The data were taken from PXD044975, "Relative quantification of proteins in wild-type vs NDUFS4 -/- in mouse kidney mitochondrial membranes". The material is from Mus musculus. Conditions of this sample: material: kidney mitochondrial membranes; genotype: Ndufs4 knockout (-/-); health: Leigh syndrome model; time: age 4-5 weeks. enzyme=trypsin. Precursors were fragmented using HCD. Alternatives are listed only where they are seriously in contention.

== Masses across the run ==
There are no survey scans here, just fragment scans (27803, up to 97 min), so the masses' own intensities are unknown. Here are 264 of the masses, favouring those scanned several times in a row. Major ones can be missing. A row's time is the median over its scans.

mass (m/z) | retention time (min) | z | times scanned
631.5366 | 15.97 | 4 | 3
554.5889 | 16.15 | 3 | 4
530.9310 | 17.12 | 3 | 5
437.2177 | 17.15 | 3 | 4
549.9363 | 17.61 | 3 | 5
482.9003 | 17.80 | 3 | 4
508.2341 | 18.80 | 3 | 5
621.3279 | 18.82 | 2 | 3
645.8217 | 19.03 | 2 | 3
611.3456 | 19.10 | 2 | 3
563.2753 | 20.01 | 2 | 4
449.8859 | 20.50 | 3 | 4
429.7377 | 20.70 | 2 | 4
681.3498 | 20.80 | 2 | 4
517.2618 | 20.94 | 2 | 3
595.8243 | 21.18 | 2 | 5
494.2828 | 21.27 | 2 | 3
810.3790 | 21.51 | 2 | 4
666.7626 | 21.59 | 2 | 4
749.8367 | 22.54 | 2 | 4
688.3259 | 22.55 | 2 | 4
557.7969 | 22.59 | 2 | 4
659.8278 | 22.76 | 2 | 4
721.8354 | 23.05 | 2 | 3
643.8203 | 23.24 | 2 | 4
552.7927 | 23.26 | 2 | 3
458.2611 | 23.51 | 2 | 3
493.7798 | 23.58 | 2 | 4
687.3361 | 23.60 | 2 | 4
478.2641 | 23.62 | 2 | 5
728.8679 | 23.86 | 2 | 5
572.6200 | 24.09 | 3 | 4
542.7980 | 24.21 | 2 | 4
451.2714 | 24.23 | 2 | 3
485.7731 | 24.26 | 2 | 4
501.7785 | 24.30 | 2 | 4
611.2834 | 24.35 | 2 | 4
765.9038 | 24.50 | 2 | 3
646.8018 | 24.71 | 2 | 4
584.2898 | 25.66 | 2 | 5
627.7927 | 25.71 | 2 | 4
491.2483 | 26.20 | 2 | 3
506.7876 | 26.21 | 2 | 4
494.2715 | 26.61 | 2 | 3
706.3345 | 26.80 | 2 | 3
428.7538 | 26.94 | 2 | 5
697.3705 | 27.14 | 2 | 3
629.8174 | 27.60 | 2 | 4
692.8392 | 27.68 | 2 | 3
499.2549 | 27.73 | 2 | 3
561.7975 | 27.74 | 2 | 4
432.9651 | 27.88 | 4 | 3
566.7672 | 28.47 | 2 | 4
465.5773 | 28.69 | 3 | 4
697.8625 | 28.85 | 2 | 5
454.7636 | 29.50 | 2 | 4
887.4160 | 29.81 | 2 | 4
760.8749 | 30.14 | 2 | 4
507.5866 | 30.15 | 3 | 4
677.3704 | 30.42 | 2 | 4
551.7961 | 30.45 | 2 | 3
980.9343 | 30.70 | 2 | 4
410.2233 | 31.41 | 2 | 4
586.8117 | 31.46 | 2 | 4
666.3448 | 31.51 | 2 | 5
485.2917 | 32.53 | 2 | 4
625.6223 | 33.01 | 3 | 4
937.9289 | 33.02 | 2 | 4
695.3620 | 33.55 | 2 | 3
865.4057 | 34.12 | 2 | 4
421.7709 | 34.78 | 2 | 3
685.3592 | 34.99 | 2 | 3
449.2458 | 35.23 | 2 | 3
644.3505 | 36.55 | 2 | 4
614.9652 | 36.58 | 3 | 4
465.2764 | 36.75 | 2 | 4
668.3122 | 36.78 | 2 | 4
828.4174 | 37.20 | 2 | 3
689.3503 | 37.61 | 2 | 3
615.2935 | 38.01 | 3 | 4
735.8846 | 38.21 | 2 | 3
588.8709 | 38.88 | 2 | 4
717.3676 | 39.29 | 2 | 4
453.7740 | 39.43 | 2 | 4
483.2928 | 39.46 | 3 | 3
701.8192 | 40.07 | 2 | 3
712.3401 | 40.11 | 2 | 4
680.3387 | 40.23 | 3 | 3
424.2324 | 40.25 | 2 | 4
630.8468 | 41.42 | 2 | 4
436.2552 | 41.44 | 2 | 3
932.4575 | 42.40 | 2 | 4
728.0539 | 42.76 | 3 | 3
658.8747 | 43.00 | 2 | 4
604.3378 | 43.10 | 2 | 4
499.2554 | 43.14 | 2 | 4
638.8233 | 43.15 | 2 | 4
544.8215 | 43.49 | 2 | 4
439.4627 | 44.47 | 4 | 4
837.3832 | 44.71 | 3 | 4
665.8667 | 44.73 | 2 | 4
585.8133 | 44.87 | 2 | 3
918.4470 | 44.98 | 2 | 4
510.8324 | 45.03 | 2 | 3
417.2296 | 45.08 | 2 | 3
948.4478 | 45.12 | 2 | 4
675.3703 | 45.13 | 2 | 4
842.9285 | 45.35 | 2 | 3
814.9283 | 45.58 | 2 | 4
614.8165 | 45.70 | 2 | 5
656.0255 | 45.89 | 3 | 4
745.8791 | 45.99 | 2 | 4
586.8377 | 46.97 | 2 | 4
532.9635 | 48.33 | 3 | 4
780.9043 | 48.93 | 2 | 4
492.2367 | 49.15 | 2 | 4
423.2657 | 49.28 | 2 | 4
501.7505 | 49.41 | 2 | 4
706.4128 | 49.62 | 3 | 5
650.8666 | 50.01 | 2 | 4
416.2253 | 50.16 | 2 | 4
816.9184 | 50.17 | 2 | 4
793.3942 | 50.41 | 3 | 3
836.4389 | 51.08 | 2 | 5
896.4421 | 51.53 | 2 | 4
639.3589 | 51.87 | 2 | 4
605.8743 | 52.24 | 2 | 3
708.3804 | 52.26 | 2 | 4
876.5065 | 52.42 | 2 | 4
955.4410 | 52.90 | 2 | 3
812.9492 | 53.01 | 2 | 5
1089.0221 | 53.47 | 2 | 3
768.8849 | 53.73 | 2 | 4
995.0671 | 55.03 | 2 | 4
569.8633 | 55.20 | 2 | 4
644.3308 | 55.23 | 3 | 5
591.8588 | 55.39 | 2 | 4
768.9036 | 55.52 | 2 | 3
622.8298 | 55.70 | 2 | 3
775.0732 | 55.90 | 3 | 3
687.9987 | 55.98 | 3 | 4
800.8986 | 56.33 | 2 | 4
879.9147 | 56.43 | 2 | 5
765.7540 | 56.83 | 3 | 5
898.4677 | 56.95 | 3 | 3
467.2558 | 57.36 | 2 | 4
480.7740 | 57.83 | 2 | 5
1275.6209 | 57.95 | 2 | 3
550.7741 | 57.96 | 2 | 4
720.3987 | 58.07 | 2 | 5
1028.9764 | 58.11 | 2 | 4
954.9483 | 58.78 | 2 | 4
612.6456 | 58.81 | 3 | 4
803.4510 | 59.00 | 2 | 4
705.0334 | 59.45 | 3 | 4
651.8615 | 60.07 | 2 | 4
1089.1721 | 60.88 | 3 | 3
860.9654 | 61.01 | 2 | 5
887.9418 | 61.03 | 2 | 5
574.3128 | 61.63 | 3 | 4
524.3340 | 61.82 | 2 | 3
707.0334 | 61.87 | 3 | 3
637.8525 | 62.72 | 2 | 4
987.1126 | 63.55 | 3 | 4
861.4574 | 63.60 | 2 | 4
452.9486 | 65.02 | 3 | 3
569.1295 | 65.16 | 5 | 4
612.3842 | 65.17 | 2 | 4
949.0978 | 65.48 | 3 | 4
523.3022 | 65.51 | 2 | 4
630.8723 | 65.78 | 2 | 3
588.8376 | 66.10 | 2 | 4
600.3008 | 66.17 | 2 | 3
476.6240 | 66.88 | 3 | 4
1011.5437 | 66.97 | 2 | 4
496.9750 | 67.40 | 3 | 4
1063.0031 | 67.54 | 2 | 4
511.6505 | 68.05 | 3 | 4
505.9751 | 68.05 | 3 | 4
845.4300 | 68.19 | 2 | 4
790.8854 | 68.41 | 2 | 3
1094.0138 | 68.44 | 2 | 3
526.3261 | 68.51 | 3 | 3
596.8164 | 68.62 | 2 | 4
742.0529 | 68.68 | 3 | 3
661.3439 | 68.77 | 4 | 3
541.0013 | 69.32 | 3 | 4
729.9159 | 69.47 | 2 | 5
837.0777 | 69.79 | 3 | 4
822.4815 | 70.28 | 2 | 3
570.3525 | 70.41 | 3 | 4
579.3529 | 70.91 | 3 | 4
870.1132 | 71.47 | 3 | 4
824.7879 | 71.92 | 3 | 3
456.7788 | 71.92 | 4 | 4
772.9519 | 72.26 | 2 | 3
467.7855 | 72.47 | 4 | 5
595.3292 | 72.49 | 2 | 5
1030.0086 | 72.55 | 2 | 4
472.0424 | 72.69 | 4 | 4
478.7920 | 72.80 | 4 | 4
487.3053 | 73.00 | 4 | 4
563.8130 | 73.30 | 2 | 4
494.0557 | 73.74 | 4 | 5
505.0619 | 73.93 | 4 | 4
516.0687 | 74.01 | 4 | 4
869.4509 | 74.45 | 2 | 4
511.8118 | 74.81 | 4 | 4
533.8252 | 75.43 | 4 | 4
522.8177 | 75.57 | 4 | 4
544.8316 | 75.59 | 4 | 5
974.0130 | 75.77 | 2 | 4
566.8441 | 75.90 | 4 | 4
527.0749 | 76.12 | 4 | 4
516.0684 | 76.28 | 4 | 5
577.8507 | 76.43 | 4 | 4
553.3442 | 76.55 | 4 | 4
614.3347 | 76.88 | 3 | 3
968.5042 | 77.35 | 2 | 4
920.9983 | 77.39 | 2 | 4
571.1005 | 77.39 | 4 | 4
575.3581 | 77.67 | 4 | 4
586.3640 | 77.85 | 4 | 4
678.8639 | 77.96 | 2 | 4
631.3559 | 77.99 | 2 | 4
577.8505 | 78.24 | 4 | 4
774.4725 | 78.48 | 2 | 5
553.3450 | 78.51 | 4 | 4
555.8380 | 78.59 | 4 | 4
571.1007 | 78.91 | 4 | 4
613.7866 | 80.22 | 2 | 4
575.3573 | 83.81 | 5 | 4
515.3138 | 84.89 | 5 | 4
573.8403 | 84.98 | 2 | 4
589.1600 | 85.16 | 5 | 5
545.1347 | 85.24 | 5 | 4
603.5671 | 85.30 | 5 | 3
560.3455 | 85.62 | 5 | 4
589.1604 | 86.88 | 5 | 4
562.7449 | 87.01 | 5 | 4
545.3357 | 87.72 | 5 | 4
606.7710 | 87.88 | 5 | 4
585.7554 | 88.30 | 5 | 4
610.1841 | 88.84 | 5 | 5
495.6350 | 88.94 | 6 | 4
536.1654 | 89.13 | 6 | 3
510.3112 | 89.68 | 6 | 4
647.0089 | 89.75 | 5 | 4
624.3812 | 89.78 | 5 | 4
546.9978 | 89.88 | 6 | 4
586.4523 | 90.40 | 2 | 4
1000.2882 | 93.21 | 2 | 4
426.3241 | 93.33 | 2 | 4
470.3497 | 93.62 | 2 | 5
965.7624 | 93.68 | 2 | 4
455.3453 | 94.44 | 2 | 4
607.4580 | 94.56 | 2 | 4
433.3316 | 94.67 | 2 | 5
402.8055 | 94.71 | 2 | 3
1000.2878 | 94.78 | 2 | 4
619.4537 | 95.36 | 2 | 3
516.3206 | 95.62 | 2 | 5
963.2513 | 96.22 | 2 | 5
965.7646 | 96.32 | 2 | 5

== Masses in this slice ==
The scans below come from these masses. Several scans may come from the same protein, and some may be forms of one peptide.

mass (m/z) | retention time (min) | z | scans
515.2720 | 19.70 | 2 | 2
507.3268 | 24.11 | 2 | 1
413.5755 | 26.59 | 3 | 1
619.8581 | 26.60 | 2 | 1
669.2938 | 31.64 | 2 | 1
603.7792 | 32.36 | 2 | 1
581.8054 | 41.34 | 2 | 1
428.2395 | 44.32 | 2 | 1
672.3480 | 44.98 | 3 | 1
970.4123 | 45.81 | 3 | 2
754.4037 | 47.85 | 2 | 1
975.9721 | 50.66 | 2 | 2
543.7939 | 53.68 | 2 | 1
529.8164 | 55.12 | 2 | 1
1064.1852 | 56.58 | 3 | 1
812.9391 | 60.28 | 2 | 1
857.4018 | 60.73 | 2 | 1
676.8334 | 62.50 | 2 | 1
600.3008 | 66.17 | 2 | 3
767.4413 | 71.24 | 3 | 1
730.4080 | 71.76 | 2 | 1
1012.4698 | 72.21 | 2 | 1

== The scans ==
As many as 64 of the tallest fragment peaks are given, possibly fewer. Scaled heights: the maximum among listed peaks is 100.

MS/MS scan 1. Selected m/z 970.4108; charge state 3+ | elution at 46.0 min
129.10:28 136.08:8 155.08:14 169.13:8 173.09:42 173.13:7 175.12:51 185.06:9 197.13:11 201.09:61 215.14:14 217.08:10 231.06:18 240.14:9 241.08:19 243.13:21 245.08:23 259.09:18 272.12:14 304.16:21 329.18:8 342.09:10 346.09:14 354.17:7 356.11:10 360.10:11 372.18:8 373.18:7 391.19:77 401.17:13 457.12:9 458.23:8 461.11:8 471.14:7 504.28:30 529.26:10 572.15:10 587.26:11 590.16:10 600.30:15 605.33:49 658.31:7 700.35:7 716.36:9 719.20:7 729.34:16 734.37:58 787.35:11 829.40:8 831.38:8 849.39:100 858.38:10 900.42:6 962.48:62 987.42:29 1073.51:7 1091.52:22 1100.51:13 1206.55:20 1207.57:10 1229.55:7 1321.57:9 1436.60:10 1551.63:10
Explained peaks:
175.12,y1
304.16,y2
391.19,y3
504.28,y4
605.33,y5
734.37,y6
849.39,y7
962.48,y8
1091.52,y9
1206.55,y10
1321.57,y11
1436.60,y12
1551.63,y13
201.09,b2
272.12,b3
401.17,b4
529.26,b5
600.30,b6
729.34,b7
858.38,b8
987.42,b9
1100.51,b10
1229.55,b11
716.36,y6-H2O
831.38,y7-H2O
1073.51,y9-H2O
173.09,a2
197.13,internal-TL-H2O
215.14,internal-TL
217.08,internal-SE
231.06,internal-DD
241.08,internal-EE-H2O
243.13,internal-EL
245.08,internal-ED
259.09,internal-EE
329.18,internal-AEK
342.09,internal-EDD-H2O
346.09,internal-DDD
354.17,internal-EEL-H2O
360.10,internal-EDD
372.18,internal-EEL
458.23,internal-EAEK
461.11,internal-DDDD
Leading candidate: AEAEKAEEELEEDDDDELDETLSER
Certainty: 99%
Next best: -
From: Mitochondrial import receptor subunit TOM22 homolog (Tomm22, Q9CPQ3)

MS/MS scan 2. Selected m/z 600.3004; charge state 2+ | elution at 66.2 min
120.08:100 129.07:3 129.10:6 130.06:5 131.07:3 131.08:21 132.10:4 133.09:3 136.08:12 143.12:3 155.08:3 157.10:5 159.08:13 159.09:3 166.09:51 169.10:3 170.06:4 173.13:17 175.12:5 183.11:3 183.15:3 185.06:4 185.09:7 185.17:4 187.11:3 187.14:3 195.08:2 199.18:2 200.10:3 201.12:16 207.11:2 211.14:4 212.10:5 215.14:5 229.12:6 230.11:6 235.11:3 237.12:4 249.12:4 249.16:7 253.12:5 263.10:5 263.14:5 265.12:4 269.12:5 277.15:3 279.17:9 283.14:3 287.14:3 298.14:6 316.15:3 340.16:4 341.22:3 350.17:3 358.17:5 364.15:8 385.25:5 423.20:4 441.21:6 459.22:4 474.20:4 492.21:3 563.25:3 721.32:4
Explained peaks:
166.09,y1
279.17,y2
159.08,b2
230.11,b3
287.14,b4
358.17,b5
459.22,b6
721.32,b8
212.10,b3-H2O
269.12,b4-H2O
340.16,b5-H2O
441.21,b6-H2O
131.08,a2
129.07,internal-AG
173.13,internal-LS-CO
183.11,internal-LS-H2O
200.10,internal-AAG
201.12,internal-LS
229.12,internal-DL
235.11,internal-FD-CO
249.12,internal-TF
263.10,internal-FD
298.14,internal-DLS-H2O
316.15,internal-DLS
364.15,internal-TFD
120.08,Imm-F
Leading candidate: SAAGATFDLSLF
Certainty: 99%
Next best: -
From: Mitochondrial import receptor subunit TOM22 homolog (Tomm22, Q9CPQ3)

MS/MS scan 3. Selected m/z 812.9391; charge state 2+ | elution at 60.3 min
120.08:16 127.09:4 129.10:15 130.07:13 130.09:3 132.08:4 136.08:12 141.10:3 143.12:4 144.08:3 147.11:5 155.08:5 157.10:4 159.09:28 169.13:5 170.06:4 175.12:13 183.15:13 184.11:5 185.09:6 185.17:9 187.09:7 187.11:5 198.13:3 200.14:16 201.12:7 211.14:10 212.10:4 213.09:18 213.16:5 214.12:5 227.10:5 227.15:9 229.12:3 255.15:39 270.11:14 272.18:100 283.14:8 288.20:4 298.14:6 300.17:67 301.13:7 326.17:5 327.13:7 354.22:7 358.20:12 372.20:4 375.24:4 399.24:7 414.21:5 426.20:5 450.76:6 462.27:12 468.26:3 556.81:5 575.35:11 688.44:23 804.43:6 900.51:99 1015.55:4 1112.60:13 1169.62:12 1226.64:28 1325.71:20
Explained peaks:
175.12,y1
288.20,y2
375.24,y3
462.27,y4
575.35,y5
688.44,y6
900.51,y8
450.76,y8++
1015.55,y9
1112.60,y10
1169.62,y11
1226.64,y12
1325.71,y13
300.17,b2
399.24,b3
272.18,a2
804.43,p-NH3++
127.09,internal-GP-CO
129.10,internal-VG-CO
155.08,internal-GP
157.10,internal-VG
185.09,internal-PD-CO
185.17,internal-LV-CO
201.12,internal-LS
212.10,internal-GGP
213.09,internal-PD
213.16,internal-LV
214.12,internal-VGG
229.12,internal-DL
270.11,internal-GPD
326.17,internal-PDL
327.13,internal-GGPD
159.09,Imm-W
Leading candidate: WLVGGPDPDLLSSIR
Certainty: 99%
Next best: -
From: Trehalase (Treh, Q9JLT2)

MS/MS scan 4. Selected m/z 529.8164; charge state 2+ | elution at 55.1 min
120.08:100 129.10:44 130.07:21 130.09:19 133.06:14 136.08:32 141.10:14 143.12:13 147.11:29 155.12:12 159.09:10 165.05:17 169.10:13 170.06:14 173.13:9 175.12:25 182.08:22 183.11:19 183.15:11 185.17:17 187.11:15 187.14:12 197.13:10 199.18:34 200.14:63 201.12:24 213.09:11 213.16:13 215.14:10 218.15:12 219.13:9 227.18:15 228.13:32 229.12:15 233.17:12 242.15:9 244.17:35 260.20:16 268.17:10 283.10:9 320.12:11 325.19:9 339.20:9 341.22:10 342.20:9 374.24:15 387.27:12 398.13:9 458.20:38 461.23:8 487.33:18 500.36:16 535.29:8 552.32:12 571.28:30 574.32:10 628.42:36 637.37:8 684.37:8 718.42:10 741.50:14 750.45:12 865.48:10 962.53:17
Explained peaks:
147.11,y1
244.17,y2
228.13,b2
341.22,b3
129.10,y1-H2O
130.09,y1-NH3
200.14,a2
342.20,internal-LLD
120.08,Imm-F
Leading candidate: NLLLDVFPK
Certainty: 40%
Next best: -
From: Evolutionarily conserved signaling intermediate in Toll pathway, mitochondrial (Ecsit, Q9QZH6), if the peptide is right

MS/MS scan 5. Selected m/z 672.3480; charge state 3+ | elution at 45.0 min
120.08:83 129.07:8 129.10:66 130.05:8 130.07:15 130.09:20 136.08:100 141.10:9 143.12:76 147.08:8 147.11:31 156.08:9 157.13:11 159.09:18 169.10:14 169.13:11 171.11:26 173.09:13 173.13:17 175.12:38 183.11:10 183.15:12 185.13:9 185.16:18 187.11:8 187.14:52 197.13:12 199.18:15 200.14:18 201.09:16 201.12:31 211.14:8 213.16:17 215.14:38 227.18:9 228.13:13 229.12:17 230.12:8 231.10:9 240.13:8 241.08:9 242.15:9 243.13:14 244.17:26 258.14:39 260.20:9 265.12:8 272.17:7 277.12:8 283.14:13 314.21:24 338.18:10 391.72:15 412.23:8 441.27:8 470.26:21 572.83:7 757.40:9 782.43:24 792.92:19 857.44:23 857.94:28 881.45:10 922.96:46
Explained peaks:
782.43,y6
391.72,y6++
757.40,y12++
792.92,y13++
857.44,y14++
922.96,y15++
171.11,b2
143.12,a2
120.08,Imm-F
136.08,Imm-Y
857.94,y14++ M+1
Leading candidate: AVMEALREEGFPIRPHY
Certainty: 60%
Next best: -
From: Leucine-rich PPR motif-containing protein, mitochondrial (Lrpprc, Q6PB66), if the peptide is right

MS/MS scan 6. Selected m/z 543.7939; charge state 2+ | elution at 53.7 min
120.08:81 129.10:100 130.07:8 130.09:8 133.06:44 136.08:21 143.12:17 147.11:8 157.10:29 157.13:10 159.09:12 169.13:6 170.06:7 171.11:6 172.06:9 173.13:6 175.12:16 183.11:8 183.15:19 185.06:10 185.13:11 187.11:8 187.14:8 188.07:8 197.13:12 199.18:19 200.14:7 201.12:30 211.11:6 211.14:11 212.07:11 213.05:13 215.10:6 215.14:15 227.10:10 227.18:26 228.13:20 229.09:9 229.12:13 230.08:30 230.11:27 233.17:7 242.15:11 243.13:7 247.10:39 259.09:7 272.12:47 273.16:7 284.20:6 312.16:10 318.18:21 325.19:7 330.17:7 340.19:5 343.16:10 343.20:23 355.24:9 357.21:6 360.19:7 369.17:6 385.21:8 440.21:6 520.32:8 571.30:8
Explained peaks:
133.06,y1
247.10,y2
360.19,y3
229.09,y2-H2O
230.08,y2-NH3
343.16,y3-NH3
Leading candidate: KGGEIEILNN
Certainty: 60%
Next best: -
From: Ras GTPase-activating-like protein IQGAP2 (Iqgap2, Q3UQ44), if the peptide is right

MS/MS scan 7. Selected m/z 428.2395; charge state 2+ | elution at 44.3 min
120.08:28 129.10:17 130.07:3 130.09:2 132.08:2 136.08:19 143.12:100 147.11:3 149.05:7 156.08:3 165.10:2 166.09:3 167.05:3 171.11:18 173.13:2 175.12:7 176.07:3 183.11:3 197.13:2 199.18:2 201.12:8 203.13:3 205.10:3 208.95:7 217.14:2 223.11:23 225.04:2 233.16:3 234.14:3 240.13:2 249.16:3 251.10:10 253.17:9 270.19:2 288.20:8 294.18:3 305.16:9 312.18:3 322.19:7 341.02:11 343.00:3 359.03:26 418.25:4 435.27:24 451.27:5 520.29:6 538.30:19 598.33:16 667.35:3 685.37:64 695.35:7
Explained peaks:
175.12,y1
322.19,y2
435.27,y3
598.33,y4
685.37,y5
171.11,b2
305.16,y2-NH3
418.25,y3-NH3
667.35,y5-H2O
240.13,b3-H2O
143.12,a2
173.13,internal-LS-CO
183.11,internal-LS-H2O
201.12,internal-LS
223.11,internal-SY-CO
251.10,internal-SY
120.08,Imm-F
136.08,Imm-Y
Leading candidate: GLSYLFR
Certainty: 99%
Next best: -
From: Leucine-rich PPR motif-containing protein, mitochondrial (Lrpprc, Q6PB66)

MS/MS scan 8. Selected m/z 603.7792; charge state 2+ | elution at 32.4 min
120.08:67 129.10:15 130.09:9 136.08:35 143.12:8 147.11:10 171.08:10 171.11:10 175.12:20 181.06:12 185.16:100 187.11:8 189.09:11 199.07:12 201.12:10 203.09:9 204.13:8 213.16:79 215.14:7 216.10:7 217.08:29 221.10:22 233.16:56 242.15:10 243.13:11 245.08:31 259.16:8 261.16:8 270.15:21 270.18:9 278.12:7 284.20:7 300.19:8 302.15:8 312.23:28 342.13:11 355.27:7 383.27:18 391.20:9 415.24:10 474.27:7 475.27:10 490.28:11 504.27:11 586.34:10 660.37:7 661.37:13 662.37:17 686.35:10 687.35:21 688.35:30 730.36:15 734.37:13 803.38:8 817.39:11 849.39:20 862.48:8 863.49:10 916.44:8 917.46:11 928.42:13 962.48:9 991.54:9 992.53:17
Relative to scan 1, this peptide measures about 1702.67 Da lighter. Recurring here: scan 1's y1, y4, y6, y7 and y8.
Explained peaks:
175.12,y1
504.27,y4
734.37,y6
849.39,y7
962.48,y8
245.08,b2
217.08,a2
Leading candidate: DELDETLSER
Certainty: 90%
Next best: -
From: Mitochondrial import receptor subunit TOM22 homolog (Tomm22, Q9CPQ3)

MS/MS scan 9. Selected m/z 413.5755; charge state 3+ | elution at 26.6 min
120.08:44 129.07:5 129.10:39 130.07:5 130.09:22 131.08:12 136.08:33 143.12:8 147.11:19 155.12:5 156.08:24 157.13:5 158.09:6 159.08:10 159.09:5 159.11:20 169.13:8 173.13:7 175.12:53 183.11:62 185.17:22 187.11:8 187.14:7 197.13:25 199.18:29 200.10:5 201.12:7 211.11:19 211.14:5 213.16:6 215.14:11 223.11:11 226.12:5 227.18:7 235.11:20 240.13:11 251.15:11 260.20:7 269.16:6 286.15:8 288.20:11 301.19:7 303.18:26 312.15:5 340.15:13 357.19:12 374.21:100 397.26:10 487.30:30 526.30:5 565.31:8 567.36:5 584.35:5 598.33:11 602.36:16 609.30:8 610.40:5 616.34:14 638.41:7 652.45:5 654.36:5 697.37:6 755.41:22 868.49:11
Explained peaks:
147.11,y1
260.20,y2
397.26,y3
526.30,y4
654.36,y5
755.41,y6
868.49,y7
159.08,b2
129.10,y1-H2O
130.09,y1-NH3
240.13,b3-H2O
131.08,a2
Leading candidate: ASVILTQEHLK
Certainty: 99%
Next best: -
From: Isobutyryl-CoA dehydrogenase, mitochondrial (Acad8, Q9D7B6)

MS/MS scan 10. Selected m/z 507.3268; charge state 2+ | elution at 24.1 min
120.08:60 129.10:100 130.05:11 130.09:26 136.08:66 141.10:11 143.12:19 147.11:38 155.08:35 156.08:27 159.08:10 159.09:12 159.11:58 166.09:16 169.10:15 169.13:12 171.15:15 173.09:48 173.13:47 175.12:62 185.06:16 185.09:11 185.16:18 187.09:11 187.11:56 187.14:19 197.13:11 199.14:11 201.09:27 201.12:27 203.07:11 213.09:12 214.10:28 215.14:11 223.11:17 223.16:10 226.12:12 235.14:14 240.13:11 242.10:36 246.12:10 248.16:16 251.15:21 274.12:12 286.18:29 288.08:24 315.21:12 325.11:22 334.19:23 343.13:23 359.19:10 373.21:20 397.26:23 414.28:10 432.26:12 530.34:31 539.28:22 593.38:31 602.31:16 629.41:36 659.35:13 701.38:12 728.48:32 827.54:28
Explained peaks:
175.12,y1
530.34,y5
629.41,y6
315.21,y6++
728.48,y7
827.54,y8
414.28,y8++
187.11,b2
286.18,b3
169.10,b2-H2O
159.11,a2
Leading candidate: SVVVVGLGKR
Certainty: 99%
Next best: -
From: Cytosol aminopeptidase (Lap3, Q9CPY7)

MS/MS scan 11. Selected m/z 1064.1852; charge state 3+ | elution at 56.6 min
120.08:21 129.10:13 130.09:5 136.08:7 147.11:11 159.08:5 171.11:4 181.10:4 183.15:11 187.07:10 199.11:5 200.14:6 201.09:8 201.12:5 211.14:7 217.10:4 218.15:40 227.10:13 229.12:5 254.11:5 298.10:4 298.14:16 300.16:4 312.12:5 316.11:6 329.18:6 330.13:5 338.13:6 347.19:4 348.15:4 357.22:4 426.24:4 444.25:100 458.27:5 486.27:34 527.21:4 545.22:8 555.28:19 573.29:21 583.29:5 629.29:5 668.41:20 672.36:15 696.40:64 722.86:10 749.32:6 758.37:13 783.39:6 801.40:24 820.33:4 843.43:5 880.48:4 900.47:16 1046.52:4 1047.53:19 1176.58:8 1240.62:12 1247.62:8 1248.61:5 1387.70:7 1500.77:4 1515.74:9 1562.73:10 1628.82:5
Explained peaks:
147.11,y1
218.15,y2
347.19,y3
444.25,y4
573.29,y5
672.36,y6
801.40,y7
900.47,y8
1047.53,y9
1176.58,y10
1247.62,y11
1562.73,y14
357.22,b3
486.27,b4
696.40,b6
880.48,b8
1240.62,b12
722.86,b14++
1515.74,b15
758.37,b15++
1628.82,b16
843.43,b17++
129.10,y1-H2O
130.09,y1-NH3
200.14,y2-H2O
201.12,y2-NH3
329.18,y3-H2O
426.24,y4-H2O
555.28,y5-H2O
783.39,y7-H2O
458.27,a4
668.41,a6
159.08,internal-GT
171.11,internal-LG
183.15,internal-PL-CO
187.07,internal-GE
199.11,internal-EP-CO
201.09,internal-EA
211.14,internal-PL
227.10,internal-EP
229.12,internal-VE
298.10,internal-GEE-H2O
298.14,internal-PEA
300.16,internal-LGE
312.12,internal-EEA-H2O
316.11,internal-GEE
330.13,internal-EEA
348.15,internal-AEF
545.22,internal-PSSGTD
120.08,Imm-F
Leading candidate: RSLEPLPSSGTDFGALGEEAEFVEVEPEAK
Certainty: 99%
Next best: -
From: Sorting and assembly machinery component 50 homolog (Samm50, Q8BGH2)

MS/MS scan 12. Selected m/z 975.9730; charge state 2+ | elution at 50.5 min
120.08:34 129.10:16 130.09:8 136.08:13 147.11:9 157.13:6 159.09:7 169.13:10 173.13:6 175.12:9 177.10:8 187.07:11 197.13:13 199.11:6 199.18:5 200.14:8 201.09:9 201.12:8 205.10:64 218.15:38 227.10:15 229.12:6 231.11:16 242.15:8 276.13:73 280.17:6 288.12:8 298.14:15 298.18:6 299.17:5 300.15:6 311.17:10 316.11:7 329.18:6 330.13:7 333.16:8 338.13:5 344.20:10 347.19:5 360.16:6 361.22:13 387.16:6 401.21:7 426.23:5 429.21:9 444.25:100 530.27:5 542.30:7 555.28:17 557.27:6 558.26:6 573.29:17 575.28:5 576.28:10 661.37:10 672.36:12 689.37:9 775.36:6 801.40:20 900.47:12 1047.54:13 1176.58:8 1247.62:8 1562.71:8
Compared with scan 11, this peptide measures about 1239.60 Da lighter. Recurring here: scan 11's y5, y6, y7, y8, y9, y10, y11 and y14. Moved by the same mass: scan 11's b15 to 276.13 (b3 here).
Explained peaks:
147.11,y1
218.15,y2
347.19,y3
444.25,y4
573.29,y5
672.36,y6
801.40,y7
900.47,y8
1047.54,y9
1176.58,y10
1247.62,y11
1562.71,y14
205.10,b2
276.13,b3
575.28,b6
775.36,b8
129.10,y1-H2O
130.09,y1-NH3
200.14,y2-H2O
201.12,y2-NH3
329.18,y3-H2O
426.23,y4-H2O
555.28,y5-H2O
557.27,b6-H2O
177.10,a2
187.07,internal-GE
199.11,internal-EP-CO
201.09,internal-EA
227.10,internal-EP
229.12,internal-VE
242.15,internal-GAL
298.14,internal-PEA
299.17,internal-GALG
316.11,internal-GEE
330.13,internal-EEA
120.08,Imm-F
Leading candidate: FGALGEEAEFVEVEPEAK
Certainty: 99%
Next best: -
From: Sorting and assembly machinery component 50 homolog (Samm50, Q8BGH2)

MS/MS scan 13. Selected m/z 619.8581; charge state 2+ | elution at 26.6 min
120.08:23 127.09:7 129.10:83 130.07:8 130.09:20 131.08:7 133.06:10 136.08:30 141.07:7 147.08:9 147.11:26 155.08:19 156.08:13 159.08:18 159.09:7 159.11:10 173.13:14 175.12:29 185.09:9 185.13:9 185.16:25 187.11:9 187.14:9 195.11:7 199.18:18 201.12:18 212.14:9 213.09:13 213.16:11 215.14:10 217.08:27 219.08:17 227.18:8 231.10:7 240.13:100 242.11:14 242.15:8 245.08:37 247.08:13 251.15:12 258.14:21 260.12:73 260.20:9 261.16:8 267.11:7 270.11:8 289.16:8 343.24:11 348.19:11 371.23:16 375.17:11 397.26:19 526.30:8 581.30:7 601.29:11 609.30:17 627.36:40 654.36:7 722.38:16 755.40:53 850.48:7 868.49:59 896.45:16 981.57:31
The same neutral mass as scan 9, in a different charge state and at about the same time. Recurring here: scan 9's b2, y1, y2, y3, y4, y5, y6 and y7.
Explained peaks:
147.11,y1
260.20,y2
397.26,y3
526.30,y4
654.36,y5
755.40,y6
868.49,y7
981.57,y8
159.08,b2
258.14,b3
371.23,b4
129.10,y1-H2O
130.09,y1-NH3
850.48,y7-H2O
141.07,b2-H2O
240.13,b3-H2O
131.08,a2
343.24,a4
Leading candidate: ASVILTQEHLK
Certainty: 99%
Next best: -
From: Isobutyryl-CoA dehydrogenase, mitochondrial (Acad8, Q9D7B6)

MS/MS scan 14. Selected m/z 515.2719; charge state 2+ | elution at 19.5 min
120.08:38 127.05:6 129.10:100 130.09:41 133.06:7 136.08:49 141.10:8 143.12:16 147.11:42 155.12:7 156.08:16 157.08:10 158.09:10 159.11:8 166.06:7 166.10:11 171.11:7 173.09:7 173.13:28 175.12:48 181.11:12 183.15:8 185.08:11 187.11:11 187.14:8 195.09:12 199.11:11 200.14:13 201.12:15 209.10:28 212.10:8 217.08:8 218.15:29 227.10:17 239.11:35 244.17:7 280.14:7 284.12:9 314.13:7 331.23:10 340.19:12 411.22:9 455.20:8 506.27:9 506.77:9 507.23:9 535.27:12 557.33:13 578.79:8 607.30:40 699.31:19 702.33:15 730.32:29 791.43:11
Explained peaks:
147.11,y1
218.15,y2
331.23,y3
557.33,y5
791.43,y7
239.11,b2
699.31,b6
129.10,y1-H2O
130.09,y1-NH3
200.14,y2-H2O
201.12,y2-NH3
455.20,b4-H2O
314.13,internal-SPE
340.19,internal-PEI
411.22,internal-PEIA
120.08,Imm-F
Leading candidate: HTFSPEIAK
Certainty: 99%
Next best: -
From: Protein disulfide-isomerase A4 (Pdia4, P08003)

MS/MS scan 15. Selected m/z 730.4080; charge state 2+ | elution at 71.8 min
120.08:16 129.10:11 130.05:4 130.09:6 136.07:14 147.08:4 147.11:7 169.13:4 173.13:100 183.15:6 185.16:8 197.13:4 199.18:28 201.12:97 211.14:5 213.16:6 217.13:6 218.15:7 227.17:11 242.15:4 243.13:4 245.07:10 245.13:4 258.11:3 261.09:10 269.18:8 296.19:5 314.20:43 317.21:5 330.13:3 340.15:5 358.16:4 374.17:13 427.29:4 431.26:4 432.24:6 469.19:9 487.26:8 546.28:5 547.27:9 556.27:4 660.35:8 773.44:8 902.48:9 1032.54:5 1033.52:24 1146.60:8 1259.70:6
Explained peaks: none
Leading candidate: none found

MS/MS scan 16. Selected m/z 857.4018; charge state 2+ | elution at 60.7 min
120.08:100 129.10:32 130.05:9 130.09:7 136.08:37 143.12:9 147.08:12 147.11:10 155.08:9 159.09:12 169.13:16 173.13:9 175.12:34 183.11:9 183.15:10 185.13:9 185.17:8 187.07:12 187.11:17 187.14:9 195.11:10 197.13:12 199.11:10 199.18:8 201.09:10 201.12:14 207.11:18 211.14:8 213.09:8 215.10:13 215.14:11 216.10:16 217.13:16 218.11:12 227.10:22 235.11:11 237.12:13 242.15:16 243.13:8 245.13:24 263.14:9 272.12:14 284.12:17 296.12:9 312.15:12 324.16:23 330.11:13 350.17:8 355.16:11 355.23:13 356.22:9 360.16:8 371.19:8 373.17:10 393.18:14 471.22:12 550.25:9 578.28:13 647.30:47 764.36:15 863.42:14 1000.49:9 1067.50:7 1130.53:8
Explained peaks:
237.12,y2
324.16,y3
550.25,y5
647.30,y6
215.10,b2
272.12,b3
1067.50,b10
187.11,a2
284.12,internal-GEP
471.22,internal-PFPE
120.08,Imm-F
Leading candidate: DVGEPVPFPEPPESFA
Certainty: 70%
Next best: -
From: Leucine-rich PPR motif-containing protein, mitochondrial (Lrpprc, Q6PB66), if the peptide is right

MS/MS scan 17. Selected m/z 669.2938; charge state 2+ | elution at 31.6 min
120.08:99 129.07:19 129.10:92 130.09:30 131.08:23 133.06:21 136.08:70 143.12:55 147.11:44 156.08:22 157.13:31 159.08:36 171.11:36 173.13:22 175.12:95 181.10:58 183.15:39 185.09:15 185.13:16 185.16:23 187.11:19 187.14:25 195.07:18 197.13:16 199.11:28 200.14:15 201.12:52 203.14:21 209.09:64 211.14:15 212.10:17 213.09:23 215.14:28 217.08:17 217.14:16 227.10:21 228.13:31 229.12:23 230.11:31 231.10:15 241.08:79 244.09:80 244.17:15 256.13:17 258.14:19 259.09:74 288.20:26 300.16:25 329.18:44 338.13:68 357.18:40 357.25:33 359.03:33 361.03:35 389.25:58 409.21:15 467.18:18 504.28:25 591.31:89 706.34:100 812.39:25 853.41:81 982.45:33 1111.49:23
Explained peaks:
175.12,y1
288.20,y2
389.25,y3
504.28,y4
591.31,y5
706.34,y6
853.41,y7
982.45,y8
1111.49,y9
227.10,b2
209.09,b2-H2O
338.13,b3-H2O
467.18,b4-H2O
199.11,a2
120.08,Imm-F
Leading candidate: EPEEFDSDTLR
Certainty: 99%
Next best: -
From: Protein disulfide-isomerase A4 (Pdia4, P08003)

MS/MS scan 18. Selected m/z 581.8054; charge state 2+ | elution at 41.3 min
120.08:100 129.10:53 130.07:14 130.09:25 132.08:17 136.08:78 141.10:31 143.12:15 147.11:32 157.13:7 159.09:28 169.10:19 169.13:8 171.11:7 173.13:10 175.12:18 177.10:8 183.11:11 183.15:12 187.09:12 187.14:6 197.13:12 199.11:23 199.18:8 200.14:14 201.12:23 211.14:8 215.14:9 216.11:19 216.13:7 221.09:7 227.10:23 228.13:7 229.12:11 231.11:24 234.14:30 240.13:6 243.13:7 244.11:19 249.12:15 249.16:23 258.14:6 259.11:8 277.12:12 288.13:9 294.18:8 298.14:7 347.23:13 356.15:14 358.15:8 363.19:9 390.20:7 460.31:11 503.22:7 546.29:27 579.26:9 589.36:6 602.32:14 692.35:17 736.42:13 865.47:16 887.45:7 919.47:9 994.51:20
Explained peaks:
147.11,y1
234.14,y2
347.23,y3
460.31,y4
589.36,y5
736.42,y6
865.47,y7
994.51,y8
546.29,y9++
169.10,b2
298.14,b3
129.10,y1-H2O
130.09,y1-NH3
216.13,y2-H2O
141.10,a2
356.15,internal-PEE
390.20,internal-FEL
503.22,internal-PEEF
120.08,Imm-F
Leading candidate: APEEFELLSK
Certainty: 99%
Next best: -
From: Trimethyllysine dioxygenase, mitochondrial (Tmlhe, Q91ZE0)

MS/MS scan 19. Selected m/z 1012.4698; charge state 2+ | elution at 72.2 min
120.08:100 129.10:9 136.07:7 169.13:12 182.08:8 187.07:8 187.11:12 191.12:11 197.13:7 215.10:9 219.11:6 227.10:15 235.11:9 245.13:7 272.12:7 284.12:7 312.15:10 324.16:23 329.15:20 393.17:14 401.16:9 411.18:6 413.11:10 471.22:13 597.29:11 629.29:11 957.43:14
Explained peaks:
182.08,y1
329.15,y2
957.43,y8
215.10,b2
272.12,b3
401.16,b4
597.29,b6
187.11,a2
169.13,internal-PV-CO
187.07,internal-GE
191.12,internal-FA-CO
197.13,internal-PV
219.11,internal-FA
227.10,internal-EP
235.11,internal-SF
245.13,internal-PF
284.12,internal-GEP
324.16,internal-PEP
411.18,internal-PPES
471.22,internal-PFPE
629.29,internal-PPESFA
120.08,Imm-F
136.07,Imm-Y
Leading candidate: DVGEPVPFPEPPESFAFY
Certainty: 90%
Next best: -
From: Leucine-rich PPR motif-containing protein, mitochondrial (Lrpprc, Q6PB66)

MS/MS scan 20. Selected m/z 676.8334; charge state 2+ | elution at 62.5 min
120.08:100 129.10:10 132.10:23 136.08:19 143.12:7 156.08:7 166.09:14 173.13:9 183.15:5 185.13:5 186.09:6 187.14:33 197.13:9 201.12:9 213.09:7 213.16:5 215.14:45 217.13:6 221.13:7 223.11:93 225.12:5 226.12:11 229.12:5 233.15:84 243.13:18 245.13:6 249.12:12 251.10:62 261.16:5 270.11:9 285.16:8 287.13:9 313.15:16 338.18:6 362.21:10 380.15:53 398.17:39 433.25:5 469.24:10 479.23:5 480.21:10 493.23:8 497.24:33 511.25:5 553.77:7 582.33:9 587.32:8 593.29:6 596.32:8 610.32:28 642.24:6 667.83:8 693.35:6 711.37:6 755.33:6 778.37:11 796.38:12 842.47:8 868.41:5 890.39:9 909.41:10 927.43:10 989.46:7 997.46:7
Explained peaks:
166.09,y1
313.15,y2
201.12,b2
796.38,b7
927.43,b8
997.46,y8-H2O
778.37,b7-H2O
909.41,b8-H2O
173.13,a2
667.83,p-H2O++
120.08,Imm-F
Leading candidate: TVHLDETMLFF
Certainty: 85%
Next best: -
From: Trimethyllysine dioxygenase, mitochondrial (Tmlhe, Q91ZE0)

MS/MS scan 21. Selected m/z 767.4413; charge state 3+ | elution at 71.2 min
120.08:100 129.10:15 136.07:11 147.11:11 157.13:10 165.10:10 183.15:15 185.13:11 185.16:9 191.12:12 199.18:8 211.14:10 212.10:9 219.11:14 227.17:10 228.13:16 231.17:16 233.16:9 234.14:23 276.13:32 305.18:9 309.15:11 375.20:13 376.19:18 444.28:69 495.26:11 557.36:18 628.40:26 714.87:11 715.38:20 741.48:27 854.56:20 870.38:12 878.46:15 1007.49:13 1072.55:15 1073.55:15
Explained peaks:
147.11,y1
234.14,y2
444.28,y4
557.36,y5
628.40,y6
741.48,y7
854.56,y8
185.13,b2
1072.55,b10
129.10,y1-H2O
714.87,b13-H2O++
157.13,a2
183.15,internal-LP-CO
191.12,internal-AF-CO
199.18,internal-LL-CO
211.14,internal-LP
219.11,internal-AF
227.17,internal-LL
228.13,internal-QV
276.13,internal-FQ
375.20,internal-FQV
120.08,Imm-F
1073.55,b10 M+1
Leading candidate: LATEKLEDTAFQVLLALPLSK
Certainty: 90%
Next best: -
From: Leucine-rich PPR motif-containing protein, mitochondrial (Lrpprc, Q6PB66)

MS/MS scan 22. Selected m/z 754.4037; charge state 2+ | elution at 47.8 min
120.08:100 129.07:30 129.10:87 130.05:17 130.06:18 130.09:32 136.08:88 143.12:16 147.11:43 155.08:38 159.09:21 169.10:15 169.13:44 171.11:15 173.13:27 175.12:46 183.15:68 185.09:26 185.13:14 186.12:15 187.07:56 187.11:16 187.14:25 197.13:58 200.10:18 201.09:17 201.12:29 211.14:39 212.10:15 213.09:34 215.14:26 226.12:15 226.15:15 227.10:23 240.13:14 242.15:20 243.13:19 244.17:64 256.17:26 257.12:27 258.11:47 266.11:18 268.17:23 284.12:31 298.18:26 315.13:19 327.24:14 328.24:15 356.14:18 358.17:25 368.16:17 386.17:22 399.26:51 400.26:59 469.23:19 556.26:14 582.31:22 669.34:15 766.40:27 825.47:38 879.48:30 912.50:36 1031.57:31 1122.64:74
Explained peaks:
147.11,y1
244.17,y2
825.47,y7
912.50,y8
1122.64,y10
129.07,b2
200.10,b3
257.12,b4
386.17,b5
129.10,y1-H2O
130.09,y1-NH3
226.15,y2-H2O
368.16,b5-H2O
358.17,a5
Leading candidate: AGAGEPLSPEELLPK
Certainty: 99%
Next best: -
From: Mitochondrial import receptor subunit TOM22 homolog (Tomm22, Q9CPQ3)

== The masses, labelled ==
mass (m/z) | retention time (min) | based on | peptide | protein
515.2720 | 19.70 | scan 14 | HTFSPEIAK | Pdia4
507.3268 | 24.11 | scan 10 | SVVVVGLGKR | Lap3
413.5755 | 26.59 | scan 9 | ASVILTQEHLK | Acad8
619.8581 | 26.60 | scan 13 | ASVILTQEHLK | Acad8
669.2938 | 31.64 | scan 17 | EPEEFDSDTLR | Pdia4
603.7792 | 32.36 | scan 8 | DELDETLSER | Tomm22
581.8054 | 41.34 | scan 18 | APEEFELLSK | Tmlhe
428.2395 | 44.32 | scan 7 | GLSYLFR | Lrpprc
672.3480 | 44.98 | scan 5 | AVMEALREEGFPIRPHY (uncertain) | Lrpprc, if the peptide is right
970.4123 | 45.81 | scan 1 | AEAEKAEEELEEDDDDELDETLSER | Tomm22
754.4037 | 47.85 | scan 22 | AGAGEPLSPEELLPK | Tomm22
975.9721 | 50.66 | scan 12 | FGALGEEAEFVEVEPEAK | Samm50
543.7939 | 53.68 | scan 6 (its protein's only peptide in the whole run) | KGGEIEILNN (uncertain) | Iqgap2, if the peptide is right (rests on one peptide)
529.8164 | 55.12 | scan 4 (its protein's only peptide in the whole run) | NLLLDVFPK (only a guess) | Ecsit, if the peptide is right (rests on one peptide)
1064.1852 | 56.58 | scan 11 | RSLEPLPSSGTDFGALGEEAEFVEVEPEAK | Samm50
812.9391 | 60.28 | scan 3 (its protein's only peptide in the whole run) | WLVGGPDPDLLSSIR | Treh (rests on one peptide)
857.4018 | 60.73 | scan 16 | DVGEPVPFPEPPESFA (uncertain) | Lrpprc, if the peptide is right
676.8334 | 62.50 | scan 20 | TVHLDETMLFF | Tmlhe
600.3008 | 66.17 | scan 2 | SAAGATFDLSLF | Tomm22
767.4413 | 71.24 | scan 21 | LATEKLEDTAFQVLLALPLSK | Lrpprc
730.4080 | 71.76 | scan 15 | unlabelled | -
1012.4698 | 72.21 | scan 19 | DVGEPVPFPEPPESFAFY | Lrpprc

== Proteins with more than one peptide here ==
- Scans 1, 2, 8 and 22: 4 peptides of Mitochondrial import receptor subunit TOM22 homolog (Tomm22, Q9CPQ3). These scans cover residues 8-47 and 61-72 of its 142 residues.
- Scans 7, 19 and 21: 3 peptides of Leucine-rich PPR motif-containing protein, mitochondrial (Lrpprc, Q6PB66). These scans cover residues 344-364, 1215-1221 and 1363-1380 of its 1392 residues. Scans 5 and 16 may belong here too.
- Scans 11 and 12: 2 peptides of Sorting and assembly machinery component 50 homolog (Samm50, Q8BGH2). These scans cover residues 7-36 of its 469 residues.
- Scans 14 and 17: 2 peptides of Protein disulfide-isomerase A4 (Pdia4, P08003). These scans cover residues 331-339 and 482-492 of its 638 residues.
- Scans 18 and 20: 2 peptides of Trimethyllysine dioxygenase, mitochondrial (Tmlhe, Q91ZE0). These scans cover residues 108-118 and 285-294 of its 421 residues.